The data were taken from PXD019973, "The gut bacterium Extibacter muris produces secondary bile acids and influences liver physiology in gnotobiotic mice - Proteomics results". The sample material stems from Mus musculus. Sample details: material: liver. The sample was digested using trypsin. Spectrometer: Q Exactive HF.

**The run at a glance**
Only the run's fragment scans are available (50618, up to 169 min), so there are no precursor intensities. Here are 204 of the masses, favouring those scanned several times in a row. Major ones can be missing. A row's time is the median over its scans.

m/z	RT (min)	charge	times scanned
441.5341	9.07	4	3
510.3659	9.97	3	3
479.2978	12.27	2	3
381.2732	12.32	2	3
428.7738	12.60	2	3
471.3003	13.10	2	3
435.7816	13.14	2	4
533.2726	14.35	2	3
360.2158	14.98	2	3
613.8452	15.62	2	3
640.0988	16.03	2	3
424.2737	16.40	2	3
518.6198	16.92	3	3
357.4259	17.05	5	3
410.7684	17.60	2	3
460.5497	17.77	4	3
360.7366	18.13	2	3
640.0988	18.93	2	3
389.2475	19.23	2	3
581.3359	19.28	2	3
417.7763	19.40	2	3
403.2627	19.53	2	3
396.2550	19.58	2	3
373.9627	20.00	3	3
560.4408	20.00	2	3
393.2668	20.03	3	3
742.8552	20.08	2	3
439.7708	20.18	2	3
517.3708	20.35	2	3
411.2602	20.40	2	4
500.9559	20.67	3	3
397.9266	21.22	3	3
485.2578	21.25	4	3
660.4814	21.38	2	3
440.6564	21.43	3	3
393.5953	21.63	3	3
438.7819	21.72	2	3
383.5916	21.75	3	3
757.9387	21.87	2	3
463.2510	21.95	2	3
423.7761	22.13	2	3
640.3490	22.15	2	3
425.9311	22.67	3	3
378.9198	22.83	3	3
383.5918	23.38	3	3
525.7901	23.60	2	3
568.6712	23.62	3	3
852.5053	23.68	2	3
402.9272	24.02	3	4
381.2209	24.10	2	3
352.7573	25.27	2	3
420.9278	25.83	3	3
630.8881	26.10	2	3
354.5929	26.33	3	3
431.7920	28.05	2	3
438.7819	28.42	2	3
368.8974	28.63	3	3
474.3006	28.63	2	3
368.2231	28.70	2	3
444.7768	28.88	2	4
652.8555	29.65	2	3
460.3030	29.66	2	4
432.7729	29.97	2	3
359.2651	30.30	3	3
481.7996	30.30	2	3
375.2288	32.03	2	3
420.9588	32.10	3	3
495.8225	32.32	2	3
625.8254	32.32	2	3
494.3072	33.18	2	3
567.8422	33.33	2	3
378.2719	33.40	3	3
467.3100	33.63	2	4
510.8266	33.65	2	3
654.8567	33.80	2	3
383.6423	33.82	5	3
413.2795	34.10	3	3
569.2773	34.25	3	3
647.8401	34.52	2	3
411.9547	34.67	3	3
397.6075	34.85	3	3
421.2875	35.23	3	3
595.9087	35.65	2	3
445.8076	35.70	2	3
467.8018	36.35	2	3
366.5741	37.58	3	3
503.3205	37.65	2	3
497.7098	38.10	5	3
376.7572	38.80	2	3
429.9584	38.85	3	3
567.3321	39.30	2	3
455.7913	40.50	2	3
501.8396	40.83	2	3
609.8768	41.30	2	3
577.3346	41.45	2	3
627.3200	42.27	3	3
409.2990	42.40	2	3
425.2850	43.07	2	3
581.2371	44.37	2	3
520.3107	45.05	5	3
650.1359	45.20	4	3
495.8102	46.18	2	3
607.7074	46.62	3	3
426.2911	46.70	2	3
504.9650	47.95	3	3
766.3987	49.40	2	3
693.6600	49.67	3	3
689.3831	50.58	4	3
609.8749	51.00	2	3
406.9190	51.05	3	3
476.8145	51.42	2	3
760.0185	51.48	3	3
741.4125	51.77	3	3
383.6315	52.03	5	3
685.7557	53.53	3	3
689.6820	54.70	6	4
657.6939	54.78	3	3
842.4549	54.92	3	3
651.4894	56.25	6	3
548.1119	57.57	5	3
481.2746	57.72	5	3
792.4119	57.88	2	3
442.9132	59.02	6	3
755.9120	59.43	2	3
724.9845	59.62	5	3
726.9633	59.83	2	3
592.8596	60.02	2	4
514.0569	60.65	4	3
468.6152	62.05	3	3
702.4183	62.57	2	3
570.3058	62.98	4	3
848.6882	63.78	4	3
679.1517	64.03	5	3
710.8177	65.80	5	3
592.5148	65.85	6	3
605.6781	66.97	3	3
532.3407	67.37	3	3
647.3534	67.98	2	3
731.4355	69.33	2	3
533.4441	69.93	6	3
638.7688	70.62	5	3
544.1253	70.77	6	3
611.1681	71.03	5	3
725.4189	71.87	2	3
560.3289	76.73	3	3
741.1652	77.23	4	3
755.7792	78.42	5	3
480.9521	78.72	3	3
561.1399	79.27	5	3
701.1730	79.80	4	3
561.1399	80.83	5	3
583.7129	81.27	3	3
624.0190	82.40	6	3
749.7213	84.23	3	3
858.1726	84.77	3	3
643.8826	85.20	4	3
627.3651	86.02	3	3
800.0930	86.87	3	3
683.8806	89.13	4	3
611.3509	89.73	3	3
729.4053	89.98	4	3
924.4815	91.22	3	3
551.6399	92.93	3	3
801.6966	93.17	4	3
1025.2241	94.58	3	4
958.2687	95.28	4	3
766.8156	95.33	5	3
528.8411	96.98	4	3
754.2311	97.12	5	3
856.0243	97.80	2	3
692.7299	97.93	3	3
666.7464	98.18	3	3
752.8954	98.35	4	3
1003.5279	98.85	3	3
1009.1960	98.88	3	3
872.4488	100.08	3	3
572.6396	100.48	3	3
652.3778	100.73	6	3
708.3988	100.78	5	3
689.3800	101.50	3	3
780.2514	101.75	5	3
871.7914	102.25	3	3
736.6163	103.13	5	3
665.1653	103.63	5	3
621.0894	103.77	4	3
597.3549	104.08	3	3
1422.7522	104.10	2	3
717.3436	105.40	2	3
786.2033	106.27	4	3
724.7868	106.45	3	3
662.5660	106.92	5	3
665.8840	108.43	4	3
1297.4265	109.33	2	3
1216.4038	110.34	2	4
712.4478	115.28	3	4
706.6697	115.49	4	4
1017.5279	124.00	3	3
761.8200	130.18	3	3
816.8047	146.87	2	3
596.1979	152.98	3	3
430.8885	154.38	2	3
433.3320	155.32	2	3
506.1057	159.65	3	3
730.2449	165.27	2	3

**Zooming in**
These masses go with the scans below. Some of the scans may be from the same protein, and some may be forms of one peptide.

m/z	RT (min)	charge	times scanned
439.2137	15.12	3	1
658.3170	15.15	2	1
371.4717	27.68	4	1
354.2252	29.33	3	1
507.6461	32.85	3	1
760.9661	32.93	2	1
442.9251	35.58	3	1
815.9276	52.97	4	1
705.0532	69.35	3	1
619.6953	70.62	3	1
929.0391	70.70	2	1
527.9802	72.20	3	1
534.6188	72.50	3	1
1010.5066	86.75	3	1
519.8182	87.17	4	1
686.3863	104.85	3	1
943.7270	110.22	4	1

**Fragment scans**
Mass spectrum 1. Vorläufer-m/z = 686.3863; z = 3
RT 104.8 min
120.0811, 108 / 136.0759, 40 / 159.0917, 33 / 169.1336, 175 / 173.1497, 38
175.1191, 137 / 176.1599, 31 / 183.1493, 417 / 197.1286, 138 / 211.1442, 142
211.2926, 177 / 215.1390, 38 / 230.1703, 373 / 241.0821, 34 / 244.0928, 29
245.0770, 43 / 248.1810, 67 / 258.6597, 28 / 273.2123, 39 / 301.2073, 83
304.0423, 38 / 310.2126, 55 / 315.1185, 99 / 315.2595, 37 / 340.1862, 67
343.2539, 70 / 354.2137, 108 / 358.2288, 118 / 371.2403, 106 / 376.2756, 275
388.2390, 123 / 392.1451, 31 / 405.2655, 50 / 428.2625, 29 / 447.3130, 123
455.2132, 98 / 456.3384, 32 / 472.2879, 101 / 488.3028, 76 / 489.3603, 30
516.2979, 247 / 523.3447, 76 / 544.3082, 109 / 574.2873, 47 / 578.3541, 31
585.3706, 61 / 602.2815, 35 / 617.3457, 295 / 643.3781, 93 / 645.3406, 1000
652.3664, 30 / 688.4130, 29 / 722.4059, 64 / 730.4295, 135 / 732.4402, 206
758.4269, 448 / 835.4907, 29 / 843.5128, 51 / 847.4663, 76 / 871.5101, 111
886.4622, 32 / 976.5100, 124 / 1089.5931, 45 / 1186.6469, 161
Rank 1: [+229.1629]-ASQELIPIEDFITPVR
Posterior probability: 99%
Close rivals: nothing close
Protein: Large ribosomal subunit protein mL40 (Mrpl40, Q9Z2Q5)
Fragment assignments:
120.0811: imm F
169.1336: int. PV-CO
175.1191: y_1
183.1493: int. IP-CO
197.1286: int. PV
211.1442: int. IP
215.1390: int. IT
230.1703: tag ion
245.0770: int. ED
273.2123: a_1
301.2073: b_1
340.1862: int. PIE
354.2137: y_3-NH3
371.2403: y_3
388.2390: b_2
392.1451: int. EDF
455.2132: int. PIED
472.2879: y_4
488.3028: a_3
516.2979: b_3
585.3706: y_5
602.2815: int. PIEDF
617.3457: a_4
645.3406: b_4
730.4295: a_5
732.4402: y_6
758.4269: b_5
843.5128: a_6
847.4663: y_7
871.5101: b_6
976.5100: y_8
1089.5931: y_9
1186.6469: y_10
Probable co-eluting peptide: [+229.1629]-QWVDQSSPVLLDNPVLGSMAK[+229.1629]/4 at m/z 686.38, with y_1 376.2756, y_2 447.3130, b_2 544.3082, y_3 578.3541, b_3 643.3781, y_5 722.4059, y_6 835.4907, b_5 886.4622

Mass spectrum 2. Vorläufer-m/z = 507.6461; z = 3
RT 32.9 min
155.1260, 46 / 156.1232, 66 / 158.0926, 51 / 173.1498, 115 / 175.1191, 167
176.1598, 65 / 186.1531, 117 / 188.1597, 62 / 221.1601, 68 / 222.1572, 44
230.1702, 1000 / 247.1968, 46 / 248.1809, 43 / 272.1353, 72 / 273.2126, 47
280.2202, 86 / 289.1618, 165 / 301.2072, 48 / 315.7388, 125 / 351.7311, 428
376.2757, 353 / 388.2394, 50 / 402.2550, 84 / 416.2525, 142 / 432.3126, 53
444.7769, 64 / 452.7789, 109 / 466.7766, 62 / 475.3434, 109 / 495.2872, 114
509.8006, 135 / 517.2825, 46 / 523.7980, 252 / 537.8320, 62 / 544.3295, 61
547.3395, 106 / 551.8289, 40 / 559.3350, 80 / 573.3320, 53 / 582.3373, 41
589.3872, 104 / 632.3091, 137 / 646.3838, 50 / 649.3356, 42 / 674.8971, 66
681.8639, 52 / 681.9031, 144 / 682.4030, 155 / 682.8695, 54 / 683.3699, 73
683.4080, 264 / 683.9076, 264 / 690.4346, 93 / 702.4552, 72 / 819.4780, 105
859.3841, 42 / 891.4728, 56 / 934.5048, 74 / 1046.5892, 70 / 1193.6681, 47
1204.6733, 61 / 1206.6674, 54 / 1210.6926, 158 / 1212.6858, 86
Rank 1: [+229.1629]-K[+229.1629]DETNVK[+229.1629]
Posterior probability: 99%
Close rivals: nothing close
Protein: Heterogeneous nuclear ribonucleoproteins C1/C2 (Hnrnpc, Q9Z204)
Fragment assignments:
230.1702: tag ion
351.7311: b_2^2
376.2757: y_1
416.2525: b_3^2
466.7766: b_4^2
475.3434: y_2
523.7980: b_5^2
573.3320: b_6^2
589.3872: y_3
690.4346: y_4
702.4552: b_2
819.4780: y_5
934.5048: y_6
1046.5892: b_5

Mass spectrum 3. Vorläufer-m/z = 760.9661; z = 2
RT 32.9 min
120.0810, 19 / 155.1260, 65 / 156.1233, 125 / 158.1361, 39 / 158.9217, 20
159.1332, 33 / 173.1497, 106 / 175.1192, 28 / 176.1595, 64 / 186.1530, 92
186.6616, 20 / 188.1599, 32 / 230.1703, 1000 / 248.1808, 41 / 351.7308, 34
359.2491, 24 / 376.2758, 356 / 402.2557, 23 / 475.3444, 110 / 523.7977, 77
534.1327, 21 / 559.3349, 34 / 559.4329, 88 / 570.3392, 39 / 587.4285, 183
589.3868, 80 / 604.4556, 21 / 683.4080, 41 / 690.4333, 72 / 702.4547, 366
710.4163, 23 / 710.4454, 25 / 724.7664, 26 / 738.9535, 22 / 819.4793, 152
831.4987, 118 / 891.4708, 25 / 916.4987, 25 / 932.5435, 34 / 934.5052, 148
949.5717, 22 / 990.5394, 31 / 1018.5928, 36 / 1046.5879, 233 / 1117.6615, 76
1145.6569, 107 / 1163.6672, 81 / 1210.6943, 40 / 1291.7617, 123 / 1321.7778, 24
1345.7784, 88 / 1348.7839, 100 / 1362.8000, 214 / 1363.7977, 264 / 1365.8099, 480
The same neutral mass as scan 2, in a different charge state and at about the same time. Recurring here: scan 2's b_5, b_5^2, y_1, y_2, y_3, y_4, y_5 and y_6.
Rank 1: [+229.1629]-K[+229.1629]DETNVK[+229.1629]
Posterior probability: 99%
Close rivals: nothing close
Protein: Heterogeneous nuclear ribonucleoproteins C1/C2 (Hnrnpc, Q9Z204)
Fragment assignments:
230.1703: tag ion
359.2491: y_1-NH3
376.2758: y_1
475.3444: y_2
523.7977: b_5^2
559.4329: a_1
587.4285: b_1
589.3868: y_3
690.4333: y_4
702.4547: b_2
819.4793: y_5
831.4987: b_3
916.4987: y_6-H2O
932.5435: b_4
934.5052: y_6
1018.5928: a_5
1046.5879: b_5
1117.6615: a_6
1145.6569: b_6

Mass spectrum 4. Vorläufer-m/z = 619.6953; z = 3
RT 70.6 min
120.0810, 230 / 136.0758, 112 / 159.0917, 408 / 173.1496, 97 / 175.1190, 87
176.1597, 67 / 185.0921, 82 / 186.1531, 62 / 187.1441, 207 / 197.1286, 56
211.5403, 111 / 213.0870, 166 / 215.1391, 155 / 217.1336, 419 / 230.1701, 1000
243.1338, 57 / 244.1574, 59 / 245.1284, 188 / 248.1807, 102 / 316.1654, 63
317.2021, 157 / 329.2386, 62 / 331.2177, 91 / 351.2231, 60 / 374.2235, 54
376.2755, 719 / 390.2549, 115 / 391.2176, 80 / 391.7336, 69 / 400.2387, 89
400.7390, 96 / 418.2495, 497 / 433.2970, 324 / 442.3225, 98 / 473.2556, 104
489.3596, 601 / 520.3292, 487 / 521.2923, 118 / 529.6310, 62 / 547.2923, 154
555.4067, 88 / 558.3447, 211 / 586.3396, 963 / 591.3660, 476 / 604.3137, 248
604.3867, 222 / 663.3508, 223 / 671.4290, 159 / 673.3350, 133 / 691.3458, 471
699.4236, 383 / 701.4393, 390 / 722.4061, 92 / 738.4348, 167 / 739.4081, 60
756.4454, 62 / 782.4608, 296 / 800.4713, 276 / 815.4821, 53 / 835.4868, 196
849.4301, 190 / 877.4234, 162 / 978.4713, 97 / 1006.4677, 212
Rank 1: [+229.1629]-STPAITLENPDIK[+229.1629]
Posterior probability: 99%
Close rivals: nothing close
Protein: NADH-cytochrome b5 reductase 3 (Cyb5r3, Q9DCN2)
Fragment assignments:
230.1701: tag ion
317.2021: b_1
351.2231: y_4^2
376.2755: y_1
390.2549: a_2
400.2387: b_2-H2O
418.2495: b_2
489.3596: y_2
558.3447: a_4
586.3396: b_4
604.3867: y_3
671.4290: a_5
699.4236: b_5
701.4393: y_4
782.4608: b_6-H2O
800.4713: b_6
815.4821: y_5

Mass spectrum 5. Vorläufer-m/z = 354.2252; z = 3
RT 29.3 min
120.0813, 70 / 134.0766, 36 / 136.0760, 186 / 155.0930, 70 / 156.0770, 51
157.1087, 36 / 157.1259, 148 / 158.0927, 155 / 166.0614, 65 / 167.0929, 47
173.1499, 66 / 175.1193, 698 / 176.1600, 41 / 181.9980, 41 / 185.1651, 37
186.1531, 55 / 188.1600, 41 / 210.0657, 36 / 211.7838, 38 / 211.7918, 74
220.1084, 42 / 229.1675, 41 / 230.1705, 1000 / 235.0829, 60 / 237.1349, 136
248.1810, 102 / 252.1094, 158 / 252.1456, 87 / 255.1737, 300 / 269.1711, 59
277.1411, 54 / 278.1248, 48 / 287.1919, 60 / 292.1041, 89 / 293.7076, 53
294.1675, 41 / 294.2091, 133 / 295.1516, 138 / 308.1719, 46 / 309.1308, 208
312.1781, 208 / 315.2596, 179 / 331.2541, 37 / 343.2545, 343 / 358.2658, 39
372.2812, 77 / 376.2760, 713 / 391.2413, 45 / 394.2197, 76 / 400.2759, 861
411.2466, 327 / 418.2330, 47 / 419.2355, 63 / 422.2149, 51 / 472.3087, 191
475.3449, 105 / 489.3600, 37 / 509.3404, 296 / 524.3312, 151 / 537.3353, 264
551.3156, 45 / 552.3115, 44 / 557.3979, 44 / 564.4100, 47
Rank 1: [+229.1629]-LGHLVHR
Posterior probability: 99%
Close rivals: nothing close
Protein: Large ribosomal subunit protein eL8 (Rpl7a, P12970)
Fragment assignments:
157.1087: y_1-H2O
158.0927: y_1-NH3
175.1193: y_1
230.1705: tag ion
237.1349: int. VH
269.1711: b_3^2
294.1675: y_2-H2O
295.1516: y_2-NH3
308.1719: int. GHL
312.1781: y_2
315.2596: a_1
343.2545: b_1
372.2812: a_2
394.2197: y_3-NH3
400.2759: b_2
411.2466: y_3
509.3404: a_3
524.3312: y_4
537.3353: b_3

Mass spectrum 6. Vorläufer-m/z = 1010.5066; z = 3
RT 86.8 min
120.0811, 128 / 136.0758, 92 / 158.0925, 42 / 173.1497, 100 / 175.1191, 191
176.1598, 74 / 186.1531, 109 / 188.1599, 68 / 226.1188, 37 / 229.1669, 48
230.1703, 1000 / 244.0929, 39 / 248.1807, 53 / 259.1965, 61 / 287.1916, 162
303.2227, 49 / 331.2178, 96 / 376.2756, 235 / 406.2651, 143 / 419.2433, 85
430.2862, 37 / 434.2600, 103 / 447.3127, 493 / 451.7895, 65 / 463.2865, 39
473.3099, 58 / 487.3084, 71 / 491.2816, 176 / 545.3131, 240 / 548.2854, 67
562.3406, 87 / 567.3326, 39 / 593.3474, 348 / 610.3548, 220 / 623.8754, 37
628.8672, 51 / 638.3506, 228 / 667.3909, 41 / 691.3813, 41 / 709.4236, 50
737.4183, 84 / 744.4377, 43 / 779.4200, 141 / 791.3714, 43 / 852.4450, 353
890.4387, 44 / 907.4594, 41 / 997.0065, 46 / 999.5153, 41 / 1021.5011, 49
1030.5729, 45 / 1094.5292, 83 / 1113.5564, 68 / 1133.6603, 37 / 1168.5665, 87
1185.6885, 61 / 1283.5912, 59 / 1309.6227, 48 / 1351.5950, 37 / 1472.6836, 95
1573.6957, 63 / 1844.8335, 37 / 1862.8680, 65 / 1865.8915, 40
Rank 1: [+229.1629]-TVDK[+229.1629]APDAWDYSQGFVNEEMIR
Posterior probability: 99%
Close rivals: nothing close
Protein: NADH-cytochrome b5 reductase 3 (Cyb5r3, Q9DCN2)
Fragment assignments:
120.0811: imm F
136.0758: imm Y
158.0925: y_1-NH3
175.1191: y_1
230.1703: tag ion
303.2227: a_1
331.2178: b_1
419.2433: y_3
430.2862: b_2
451.7895: b_4^2
487.3084: b_5^2
545.3131: b_3
548.2854: y_4
593.3474: b_7^2
628.8672: b_8^2
779.4200: b_10^2
791.3714: y_6
852.4450: b_11-NH3^2
890.4387: y_7
997.0065: b_14^2
1094.5292: y_9
1185.6885: b_7
1309.6227: y_11
1472.6836: y_12
1844.8335: y_15

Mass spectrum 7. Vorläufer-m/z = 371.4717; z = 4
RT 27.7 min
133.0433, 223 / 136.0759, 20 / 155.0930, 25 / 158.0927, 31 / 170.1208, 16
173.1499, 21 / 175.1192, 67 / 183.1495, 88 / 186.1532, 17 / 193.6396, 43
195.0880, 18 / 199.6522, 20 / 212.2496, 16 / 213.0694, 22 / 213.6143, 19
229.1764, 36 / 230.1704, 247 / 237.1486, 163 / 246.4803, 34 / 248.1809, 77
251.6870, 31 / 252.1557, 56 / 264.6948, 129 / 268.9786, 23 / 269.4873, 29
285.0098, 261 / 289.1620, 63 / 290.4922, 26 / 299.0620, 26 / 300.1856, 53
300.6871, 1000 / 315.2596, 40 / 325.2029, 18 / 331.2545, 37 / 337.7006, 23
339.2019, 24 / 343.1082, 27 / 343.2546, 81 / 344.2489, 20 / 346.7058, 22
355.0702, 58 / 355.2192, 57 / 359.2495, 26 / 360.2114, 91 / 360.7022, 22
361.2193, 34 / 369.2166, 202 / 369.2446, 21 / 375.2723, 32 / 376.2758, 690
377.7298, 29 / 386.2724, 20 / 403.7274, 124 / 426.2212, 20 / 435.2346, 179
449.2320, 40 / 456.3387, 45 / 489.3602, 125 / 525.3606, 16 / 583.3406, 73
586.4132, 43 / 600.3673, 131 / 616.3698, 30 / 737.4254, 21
Rank 1: [+229.1629]-RVDHC[+57.0215]PIK[+229.1629]
Posterior probability: 99%
Close rivals: nothing close
Protein: Peptidyl-prolyl cis-trans isomerase FKBP2 (Fkbp2, P45878)
Fragment assignments:
133.0433: imm C(cam)
193.6396: b_1^2
230.1704: tag ion
246.4803: b_4^3
300.6871: b_3^2
359.2495: y_1-NH3
360.2114: b_4-H2O^2
360.7022: b_4-NH3^2
369.2166: b_4^2
376.2758: y_1
386.2724: b_1
449.2320: b_5^2
489.3602: y_2
583.3406: b_3-NH3
586.4132: y_3
600.3673: b_3
737.4254: b_4

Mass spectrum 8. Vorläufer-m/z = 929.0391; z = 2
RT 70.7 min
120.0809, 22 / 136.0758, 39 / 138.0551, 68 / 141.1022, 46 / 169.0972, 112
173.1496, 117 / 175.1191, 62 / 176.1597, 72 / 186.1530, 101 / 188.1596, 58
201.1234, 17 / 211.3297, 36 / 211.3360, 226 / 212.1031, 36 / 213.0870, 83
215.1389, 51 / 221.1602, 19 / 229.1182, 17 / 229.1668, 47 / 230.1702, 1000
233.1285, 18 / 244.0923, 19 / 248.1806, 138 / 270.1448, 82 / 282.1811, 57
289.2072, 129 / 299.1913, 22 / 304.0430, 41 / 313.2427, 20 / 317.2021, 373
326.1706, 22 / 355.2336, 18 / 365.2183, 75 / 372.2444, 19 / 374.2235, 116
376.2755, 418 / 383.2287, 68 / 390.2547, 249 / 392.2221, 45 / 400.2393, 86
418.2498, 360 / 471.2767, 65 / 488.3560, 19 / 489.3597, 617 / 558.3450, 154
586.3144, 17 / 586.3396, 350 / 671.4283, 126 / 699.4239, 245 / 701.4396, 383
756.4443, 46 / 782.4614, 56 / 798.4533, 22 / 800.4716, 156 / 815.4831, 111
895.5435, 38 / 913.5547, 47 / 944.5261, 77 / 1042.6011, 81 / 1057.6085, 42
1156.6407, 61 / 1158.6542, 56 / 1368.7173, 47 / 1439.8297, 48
The same neutral mass as scan 4, at another charge and at about the same time. Recurring here: scan 4's b_2, b_4, b_5, b_6, y_1, y_2, y_4 and y_5.
Rank 1: [+229.1629]-STPAITLENPDIK[+229.1629]
Posterior probability: 99%
Close rivals: nothing close
Protein: NADH-cytochrome b5 reductase 3 (Cyb5r3, Q9DCN2)
Fragment assignments:
141.1022: int. PA-CO
169.0972: int. PA
201.1234: int. DI-CO
212.1031: int. NP
213.0870: int. PD
215.1389: int. IT
229.1182: int. DI
230.1702: tag ion
244.0923: int. EN
270.1448: int. TPA
282.1811: int. PAI
289.2072: a_1
317.2021: b_1
326.1706: int. PDI
376.2755: y_1
383.2287: int. TPAI
390.2547: a_2
400.2393: b_2-H2O
418.2498: b_2
489.3597: y_2
558.3450: a_4
586.3396: b_4
671.4283: a_5
699.4239: b_5
701.4396: y_4
782.4614: b_6-H2O
798.4533: y_5-NH3
800.4716: b_6
815.4831: y_5
895.5435: b_7-H2O
913.5547: b_7
944.5261: y_6
1042.6011: b_8
1057.6085: y_7
1156.6407: b_9
1158.6542: y_8
1368.7173: b_11
1439.8297: y_11

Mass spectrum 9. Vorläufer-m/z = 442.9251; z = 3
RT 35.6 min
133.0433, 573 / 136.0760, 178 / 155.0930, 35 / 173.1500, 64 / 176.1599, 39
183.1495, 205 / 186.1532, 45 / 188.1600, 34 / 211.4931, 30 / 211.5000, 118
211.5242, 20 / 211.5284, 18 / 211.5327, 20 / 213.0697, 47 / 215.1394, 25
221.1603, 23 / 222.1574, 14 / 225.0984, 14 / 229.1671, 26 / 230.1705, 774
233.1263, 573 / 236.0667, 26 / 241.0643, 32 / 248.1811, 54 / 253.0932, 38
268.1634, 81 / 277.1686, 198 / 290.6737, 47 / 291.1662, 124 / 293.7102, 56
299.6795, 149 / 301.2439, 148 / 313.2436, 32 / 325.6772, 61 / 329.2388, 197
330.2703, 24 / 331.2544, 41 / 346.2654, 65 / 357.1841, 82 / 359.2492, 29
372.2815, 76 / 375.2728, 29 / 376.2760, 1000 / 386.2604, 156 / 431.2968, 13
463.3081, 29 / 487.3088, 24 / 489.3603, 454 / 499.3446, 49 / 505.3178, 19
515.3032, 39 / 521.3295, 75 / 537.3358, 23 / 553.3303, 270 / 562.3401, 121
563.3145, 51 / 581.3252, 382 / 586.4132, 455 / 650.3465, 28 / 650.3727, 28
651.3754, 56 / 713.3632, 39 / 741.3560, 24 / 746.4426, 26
Against scan 7, this peptide measures about 156.10 Da lighter. The peaks in common include that scan's y_1, y_2 and y_3. Shifted by that mass, divided by the ion's charge: scan 7's b_4 to 581.3252 (b_3 here), b_4^2 to 291.1662 (b_3^2 here).
Rank 1: [+229.1629]-VDHC[+57.0215]PIK[+229.1629]
Posterior probability: 99%
Close rivals: nothing close
Protein: Peptidyl-prolyl cis-trans isomerase FKBP2 (Fkbp2, P45878)
Fragment assignments:
133.0433: imm C(cam)
225.0984: int. DH-CO
230.1705: tag ion
253.0932: int. DH
291.1662: b_3^2
293.7102: y_3^2
301.2439: a_1
329.2388: b_1
359.2492: y_1-NH3
376.2760: y_1
489.3603: y_2
553.3303: a_3
563.3145: b_3-H2O
581.3252: b_3
586.4132: y_3
713.3632: a_4
741.3560: b_4
746.4426: y_4

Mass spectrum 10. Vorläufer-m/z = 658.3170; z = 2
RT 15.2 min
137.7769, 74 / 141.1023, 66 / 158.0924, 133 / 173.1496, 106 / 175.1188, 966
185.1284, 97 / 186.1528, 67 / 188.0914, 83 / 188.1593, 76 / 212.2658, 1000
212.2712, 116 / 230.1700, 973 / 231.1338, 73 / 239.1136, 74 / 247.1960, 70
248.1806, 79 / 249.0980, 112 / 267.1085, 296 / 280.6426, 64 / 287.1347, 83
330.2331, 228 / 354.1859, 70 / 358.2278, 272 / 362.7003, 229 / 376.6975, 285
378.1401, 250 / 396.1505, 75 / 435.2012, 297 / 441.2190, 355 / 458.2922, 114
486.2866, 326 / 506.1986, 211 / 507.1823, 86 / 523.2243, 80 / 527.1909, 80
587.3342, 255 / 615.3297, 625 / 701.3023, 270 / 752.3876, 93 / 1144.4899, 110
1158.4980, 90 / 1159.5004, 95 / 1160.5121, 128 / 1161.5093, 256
Rank 1: [+229.1629]-QQEHEMER
Posterior probability: 98%
Close rivals: nothing close
Protein: Large ribosomal subunit protein mL40 (Mrpl40, Q9Z2Q5)
Fragment assignments:
158.0924: y_1-NH3
175.1188: y_1
230.1700: tag ion
239.1136: int. EH-CO
249.0980: int. EH-H2O
267.1085: int. EH
287.1347: y_2-NH3
330.2331: a_1
358.2278: b_1
376.6975: b_4^2
378.1401: int. EHE-H2O
396.1505: int. EHE
435.2012: y_3
441.2190: b_5^2
458.2922: a_2
486.2866: b_2
527.1909: int. EHEM
587.3342: a_3
615.3297: b_3
701.3023: y_5
752.3876: b_4

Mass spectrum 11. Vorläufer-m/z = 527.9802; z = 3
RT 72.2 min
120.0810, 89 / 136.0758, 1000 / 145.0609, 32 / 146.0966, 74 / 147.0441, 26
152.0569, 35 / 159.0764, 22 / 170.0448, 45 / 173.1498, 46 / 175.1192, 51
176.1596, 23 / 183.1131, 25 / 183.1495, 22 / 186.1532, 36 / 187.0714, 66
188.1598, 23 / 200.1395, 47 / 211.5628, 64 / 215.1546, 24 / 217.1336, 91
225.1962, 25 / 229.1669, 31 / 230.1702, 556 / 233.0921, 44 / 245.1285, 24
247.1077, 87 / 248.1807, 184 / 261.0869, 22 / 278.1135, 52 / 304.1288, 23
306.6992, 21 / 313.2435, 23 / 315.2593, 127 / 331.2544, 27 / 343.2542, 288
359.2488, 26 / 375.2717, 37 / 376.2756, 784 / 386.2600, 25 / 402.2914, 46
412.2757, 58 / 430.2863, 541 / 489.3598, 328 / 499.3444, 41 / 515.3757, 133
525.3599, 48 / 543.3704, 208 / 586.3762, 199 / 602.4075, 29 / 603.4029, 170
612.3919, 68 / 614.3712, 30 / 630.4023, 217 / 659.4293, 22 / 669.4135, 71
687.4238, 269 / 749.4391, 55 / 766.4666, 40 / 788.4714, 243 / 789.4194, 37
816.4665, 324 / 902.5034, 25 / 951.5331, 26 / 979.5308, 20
Rank 1: [+229.1629]-LSISGEYNLK[+229.1629]
Posterior probability: 99%
Close rivals: nothing close
Protein: Alpha-1-antitrypsin 1-1 (Serpina1a, P07758) (or a close relative)
Fragment assignments:
136.0758: imm Y
145.0609: int. SG
159.0764: int. GE-CO
187.0714: int. GE
230.1702: tag ion
278.1135: int. YN
315.2593: a_1
343.2542: b_1
359.2488: y_1-NH3
376.2756: y_1
402.2914: a_2
412.2757: b_2-H2O
430.2863: b_2
489.3598: y_2
515.3757: a_3
525.3599: b_3-H2O
543.3704: b_3
586.3762: y_3-NH3
602.4075: a_4
603.4029: y_3
612.3919: b_4-H2O
630.4023: b_4
659.4293: a_5
669.4135: b_5-H2O
687.4238: b_5
749.4391: y_4-NH3
766.4666: y_4
788.4714: a_6
816.4665: b_6
951.5331: a_7
979.5308: b_7

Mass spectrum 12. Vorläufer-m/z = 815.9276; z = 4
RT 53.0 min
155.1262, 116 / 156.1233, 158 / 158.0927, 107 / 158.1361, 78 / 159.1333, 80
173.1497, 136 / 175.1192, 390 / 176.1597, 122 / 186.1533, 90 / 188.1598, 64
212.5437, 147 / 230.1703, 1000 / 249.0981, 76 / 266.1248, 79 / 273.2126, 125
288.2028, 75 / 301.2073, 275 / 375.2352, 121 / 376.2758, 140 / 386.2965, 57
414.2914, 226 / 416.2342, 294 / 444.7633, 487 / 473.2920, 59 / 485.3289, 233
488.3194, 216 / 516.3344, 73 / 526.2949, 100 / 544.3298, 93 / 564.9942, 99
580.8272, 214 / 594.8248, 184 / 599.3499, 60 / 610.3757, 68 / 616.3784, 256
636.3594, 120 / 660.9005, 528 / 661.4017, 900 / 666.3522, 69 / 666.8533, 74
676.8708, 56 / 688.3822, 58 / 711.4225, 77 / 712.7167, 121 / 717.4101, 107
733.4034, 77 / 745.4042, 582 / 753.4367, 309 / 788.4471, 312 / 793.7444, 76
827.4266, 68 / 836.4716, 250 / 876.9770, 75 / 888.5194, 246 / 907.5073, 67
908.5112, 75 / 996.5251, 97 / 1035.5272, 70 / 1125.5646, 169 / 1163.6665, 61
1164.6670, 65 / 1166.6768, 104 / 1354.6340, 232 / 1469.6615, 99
Rank 1: [+229.1629]-ADK[+229.1629]DYHFK[+229.1629]VDNDENEHQLSLR
Posterior probability: 99%
Close rivals: nothing close
Protein: Nucleophosmin (Npm1, Q61937)
Fragment assignments:
158.0927: y_1-NH3
175.1192: y_1
230.1703: tag ion
273.2126: a_1
288.2028: y_2
301.2073: b_1
375.2352: y_3
416.2342: b_2
444.7633: b_4^2
488.3194: y_4
526.2949: b_5^2
564.9942: b_8^3
594.8248: b_6^2
599.3499: y_5-NH3
616.3784: y_5
636.3594: b_10^3
712.7167: b_12^3
753.4367: y_6
793.7444: b_14^3
888.5194: b_4
996.5251: y_8
1125.5646: y_9
1354.6340: y_11
1469.6615: y_12

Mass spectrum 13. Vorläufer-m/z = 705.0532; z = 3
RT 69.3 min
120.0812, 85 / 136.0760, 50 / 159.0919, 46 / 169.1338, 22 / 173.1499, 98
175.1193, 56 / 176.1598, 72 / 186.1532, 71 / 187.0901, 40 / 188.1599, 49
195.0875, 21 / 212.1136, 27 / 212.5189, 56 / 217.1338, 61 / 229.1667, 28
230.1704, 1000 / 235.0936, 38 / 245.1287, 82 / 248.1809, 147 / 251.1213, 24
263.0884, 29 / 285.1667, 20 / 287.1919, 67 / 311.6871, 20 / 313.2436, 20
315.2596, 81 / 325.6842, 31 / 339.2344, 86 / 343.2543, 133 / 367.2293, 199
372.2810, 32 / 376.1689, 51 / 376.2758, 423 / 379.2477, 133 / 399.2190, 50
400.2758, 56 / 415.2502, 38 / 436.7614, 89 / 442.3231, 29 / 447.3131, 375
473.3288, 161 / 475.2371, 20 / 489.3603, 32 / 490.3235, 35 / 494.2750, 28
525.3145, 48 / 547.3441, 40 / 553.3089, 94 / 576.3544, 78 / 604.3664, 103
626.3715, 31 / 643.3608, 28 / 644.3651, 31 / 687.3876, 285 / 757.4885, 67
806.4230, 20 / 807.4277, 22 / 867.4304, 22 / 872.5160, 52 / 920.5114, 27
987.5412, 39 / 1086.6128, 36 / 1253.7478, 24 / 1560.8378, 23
Rank 1: not identified

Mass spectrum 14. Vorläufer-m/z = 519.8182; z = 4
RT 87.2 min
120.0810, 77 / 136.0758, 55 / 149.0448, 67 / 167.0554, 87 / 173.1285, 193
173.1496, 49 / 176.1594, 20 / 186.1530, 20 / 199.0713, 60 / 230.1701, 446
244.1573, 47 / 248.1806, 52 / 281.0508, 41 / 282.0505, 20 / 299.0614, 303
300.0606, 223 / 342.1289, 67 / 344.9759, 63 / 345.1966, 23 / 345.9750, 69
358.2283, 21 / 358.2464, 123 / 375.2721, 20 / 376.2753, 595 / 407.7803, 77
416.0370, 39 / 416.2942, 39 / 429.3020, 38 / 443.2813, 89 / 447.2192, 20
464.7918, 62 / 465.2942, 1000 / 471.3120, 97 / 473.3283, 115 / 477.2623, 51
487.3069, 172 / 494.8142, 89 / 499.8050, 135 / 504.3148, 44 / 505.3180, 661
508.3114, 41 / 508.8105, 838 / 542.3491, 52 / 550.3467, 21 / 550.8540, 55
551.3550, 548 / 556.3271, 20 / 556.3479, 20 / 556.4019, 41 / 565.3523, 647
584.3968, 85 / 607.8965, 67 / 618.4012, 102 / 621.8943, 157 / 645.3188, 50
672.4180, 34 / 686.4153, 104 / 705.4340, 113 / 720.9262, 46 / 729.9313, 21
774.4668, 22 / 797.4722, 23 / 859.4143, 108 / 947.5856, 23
Rank 1: [+229.1629]-QK[+229.1629]VDSLLESLEK[+229.1629]
Posterior probability: 99%
Close rivals: nothing close
Protein: Heterogeneous nuclear ribonucleoproteins C1/C2 (Hnrnpc, Q9Z204)
Fragment assignments:
230.1701: tag ion
244.1573: y_2-H2O^2
358.2283: b_1
358.2464: b_2^2
376.2753: y_1
407.7803: b_3^2
465.2942: b_4^2
487.3069: y_2-H2O
499.8050: b_5-H2O^2
505.3180: y_2
508.8105: b_5^2
556.3479: b_6-H2O^2
565.3523: b_6^2
618.4012: y_3
621.8943: b_7^2
686.4153: b_8^2
705.4340: y_4
720.9262: b_9-H2O^2
729.9313: b_9^2

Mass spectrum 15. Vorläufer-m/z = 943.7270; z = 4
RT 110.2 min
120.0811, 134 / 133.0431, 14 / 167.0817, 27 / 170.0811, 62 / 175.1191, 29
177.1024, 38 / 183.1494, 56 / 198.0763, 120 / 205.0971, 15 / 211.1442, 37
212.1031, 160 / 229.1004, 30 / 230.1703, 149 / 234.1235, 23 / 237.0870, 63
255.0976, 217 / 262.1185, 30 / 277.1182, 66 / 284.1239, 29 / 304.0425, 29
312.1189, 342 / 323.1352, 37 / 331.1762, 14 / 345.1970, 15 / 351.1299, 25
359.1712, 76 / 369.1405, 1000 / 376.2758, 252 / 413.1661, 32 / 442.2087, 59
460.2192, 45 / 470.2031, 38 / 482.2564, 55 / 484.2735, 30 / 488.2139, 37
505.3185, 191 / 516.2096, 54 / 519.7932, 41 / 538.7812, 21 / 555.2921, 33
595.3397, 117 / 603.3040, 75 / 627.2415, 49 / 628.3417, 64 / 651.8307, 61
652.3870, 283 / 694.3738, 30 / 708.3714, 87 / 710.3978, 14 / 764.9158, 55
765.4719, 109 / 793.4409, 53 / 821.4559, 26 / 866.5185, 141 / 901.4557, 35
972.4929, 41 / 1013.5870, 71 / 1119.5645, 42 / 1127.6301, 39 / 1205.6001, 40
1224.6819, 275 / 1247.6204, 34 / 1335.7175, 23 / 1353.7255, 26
Rank 1: [+229.1629]-DHLPTPGEEPLILMC[+57.0215]GPPPMIQFAC[+57.0215]LPNLER
Posterior probability: 99%
Close rivals: nothing close
Protein: NADH-cytochrome b5 reductase 3 (Cyb5r3, Q9DCN2)
Fragment assignments:
120.0811: imm F
133.0431: imm C(cam)
175.1191: y_1
230.1703: tag ion
345.1970: b_1
482.2564: b_2
538.7812: b_8^2
595.3397: b_3
603.3040: b_9^2
628.3417: y_5
651.8307: b_10^2
708.3714: b_11^2
764.9158: b_12^2
793.4409: b_5
821.4559: b_13^2
901.4557: y_7
972.4929: y_8
1119.5645: y_9
1205.6001: b_9
1247.6204: y_10

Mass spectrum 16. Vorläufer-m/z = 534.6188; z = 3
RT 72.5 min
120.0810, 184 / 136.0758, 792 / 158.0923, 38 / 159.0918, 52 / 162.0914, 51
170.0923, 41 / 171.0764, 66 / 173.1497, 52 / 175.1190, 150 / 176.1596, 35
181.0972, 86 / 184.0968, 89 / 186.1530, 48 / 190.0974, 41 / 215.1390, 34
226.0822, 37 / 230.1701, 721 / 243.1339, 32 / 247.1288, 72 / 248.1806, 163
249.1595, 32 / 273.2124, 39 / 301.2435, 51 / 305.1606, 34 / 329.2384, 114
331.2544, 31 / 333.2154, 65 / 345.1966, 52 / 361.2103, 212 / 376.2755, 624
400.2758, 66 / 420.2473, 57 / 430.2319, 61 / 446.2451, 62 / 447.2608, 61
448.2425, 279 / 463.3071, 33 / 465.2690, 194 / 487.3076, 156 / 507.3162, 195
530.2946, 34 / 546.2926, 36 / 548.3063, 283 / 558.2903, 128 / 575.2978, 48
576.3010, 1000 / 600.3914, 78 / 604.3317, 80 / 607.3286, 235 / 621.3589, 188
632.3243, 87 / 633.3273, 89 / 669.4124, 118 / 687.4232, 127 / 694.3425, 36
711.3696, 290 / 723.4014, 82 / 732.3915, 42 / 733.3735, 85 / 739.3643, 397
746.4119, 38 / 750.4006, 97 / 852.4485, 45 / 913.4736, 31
Rank 1: [+229.1629]-MSQYLENMK[+229.1629]
Posterior probability: 99%
Close rivals: nothing close
Protein: NADH-cytochrome b5 reductase 3 (Cyb5r3, Q9DCN2)
Fragment assignments:
136.0758: imm Y
215.1390: int. LE-CO
230.1701: tag ion
243.1339: int. LE
333.2154: a_1
361.2103: b_1
376.2755: y_1
420.2473: a_2
430.2319: b_2-H2O
448.2425: b_2
507.3162: y_2
548.3063: a_3
558.2903: b_3-H2O
576.3010: b_3
604.3317: y_3-NH3
621.3589: y_3
711.3696: a_4
732.3915: y_4-H2O
733.3735: y_4-NH3
739.3643: b_4
750.4006: y_4
852.4485: b_5

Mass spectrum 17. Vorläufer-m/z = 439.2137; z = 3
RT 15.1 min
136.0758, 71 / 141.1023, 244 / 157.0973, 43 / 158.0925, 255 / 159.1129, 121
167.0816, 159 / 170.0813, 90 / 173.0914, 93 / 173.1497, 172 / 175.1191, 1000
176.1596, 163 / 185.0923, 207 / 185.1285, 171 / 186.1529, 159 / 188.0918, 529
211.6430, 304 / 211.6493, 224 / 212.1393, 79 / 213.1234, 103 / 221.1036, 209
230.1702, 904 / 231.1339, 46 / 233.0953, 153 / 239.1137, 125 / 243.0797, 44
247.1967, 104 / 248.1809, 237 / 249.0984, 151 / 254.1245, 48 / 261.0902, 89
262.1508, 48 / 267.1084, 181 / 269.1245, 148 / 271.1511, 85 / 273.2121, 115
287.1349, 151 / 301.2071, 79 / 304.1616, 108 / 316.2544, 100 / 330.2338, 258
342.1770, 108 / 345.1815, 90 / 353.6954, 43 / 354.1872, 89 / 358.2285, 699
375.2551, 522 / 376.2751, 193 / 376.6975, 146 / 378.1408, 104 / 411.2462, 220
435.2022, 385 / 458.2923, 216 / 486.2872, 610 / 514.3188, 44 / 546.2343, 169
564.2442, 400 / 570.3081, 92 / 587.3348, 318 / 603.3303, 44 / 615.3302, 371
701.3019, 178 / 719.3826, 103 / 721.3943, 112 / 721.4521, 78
The same neutral mass as scan 10, in a different charge state and at about the same time. Recurring here: that scan's b_1, b_2, b_3, b_4^2, y_1, y_3 and y_5.
Rank 1: [+229.1629]-QQEHEMER
Posterior probability: 99%
Close rivals: nothing close
Protein: Large ribosomal subunit protein mL40 (Mrpl40, Q9Z2Q5)
Fragment assignments:
158.0925: y_1-NH3
175.1191: y_1
230.1702: tag ion
233.0953: int. EM-CO
239.1137: int. EH-CO
243.0797: int. EM-H2O
249.0984: int. EH-H2O
261.0902: int. EM
267.1084: int. EH
287.1349: y_2-NH3
304.1616: y_2
330.2338: a_1
358.2285: b_1
376.6975: b_4^2
435.2022: y_3
458.2923: a_2
486.2872: b_2
546.2343: y_4-H2O
564.2442: y_4
587.3348: a_3
615.3302: b_3
701.3019: y_5

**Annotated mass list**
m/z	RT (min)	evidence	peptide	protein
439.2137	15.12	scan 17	[+229.1629]-QQEHEMER	Mrpl40
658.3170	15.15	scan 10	[+229.1629]-QQEHEMER	Mrpl40
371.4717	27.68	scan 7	[+229.1629]-RVDHC[+57.0215]PIK[+229.1629]	Fkbp2
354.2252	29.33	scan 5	[+229.1629]-LGHLVHR	Rpl7a
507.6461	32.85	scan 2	[+229.1629]-K[+229.1629]DETNVK[+229.1629]	Hnrnpc
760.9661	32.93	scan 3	[+229.1629]-K[+229.1629]DETNVK[+229.1629]	Hnrnpc
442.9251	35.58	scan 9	[+229.1629]-VDHC[+57.0215]PIK[+229.1629]	Fkbp2
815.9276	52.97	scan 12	[+229.1629]-ADK[+229.1629]DYHFK[+229.1629]VDNDENEHQLSLR	Npm1
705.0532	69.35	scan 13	unlabelled	-
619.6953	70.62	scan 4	[+229.1629]-STPAITLENPDIK[+229.1629]	Cyb5r3
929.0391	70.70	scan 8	[+229.1629]-STPAITLENPDIK[+229.1629]	Cyb5r3
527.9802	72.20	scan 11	[+229.1629]-LSISGEYNLK[+229.1629]	Serpina1a (or a close relative)
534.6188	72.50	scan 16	[+229.1629]-MSQYLENMK[+229.1629]	Cyb5r3
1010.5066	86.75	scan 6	[+229.1629]-TVDK[+229.1629]APDAWDYSQGFVNEEMIR	Cyb5r3
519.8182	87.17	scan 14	[+229.1629]-QK[+229.1629]VDSLLESLEK[+229.1629]	Hnrnpc
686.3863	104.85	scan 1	[+229.1629]-ASQELIPIEDFITPVR	Mrpl40
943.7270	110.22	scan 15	[+229.1629]-DHLPTPGEEPLILMC[+57.0215]GPPPMIQFAC[+57.0215]LPNLER	Cyb5r3

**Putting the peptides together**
- Scans 1, 10 and 17: 2 peptides of Large ribosomal subunit protein mL40 (Mrpl40, Q9Z2Q5). These scans cover residues 78-93 and 126-133 of its 206 residues.
- Scans 2, 3 and 14: 2 peptides of Heterogeneous nuclear ribonucleoproteins C1/C2 (Hnrnpc, Q9Z204). These scans cover residues 206-217 and 252-258 of its 313 residues.
- Scans 4, 6, 8, 15 and 16: 4 peptides of NADH-cytochrome b5 reductase 3 (Cyb5r3, Q9DCN2). These scans cover residues 30-42, 127-135 and 238-290 of its 301 residues.
- Scans 7 and 9: 2 peptides of Peptidyl-prolyl cis-trans isomerase FKBP2 (Fkbp2, P45878). These scans cover residues 36-43 of its 140 residues.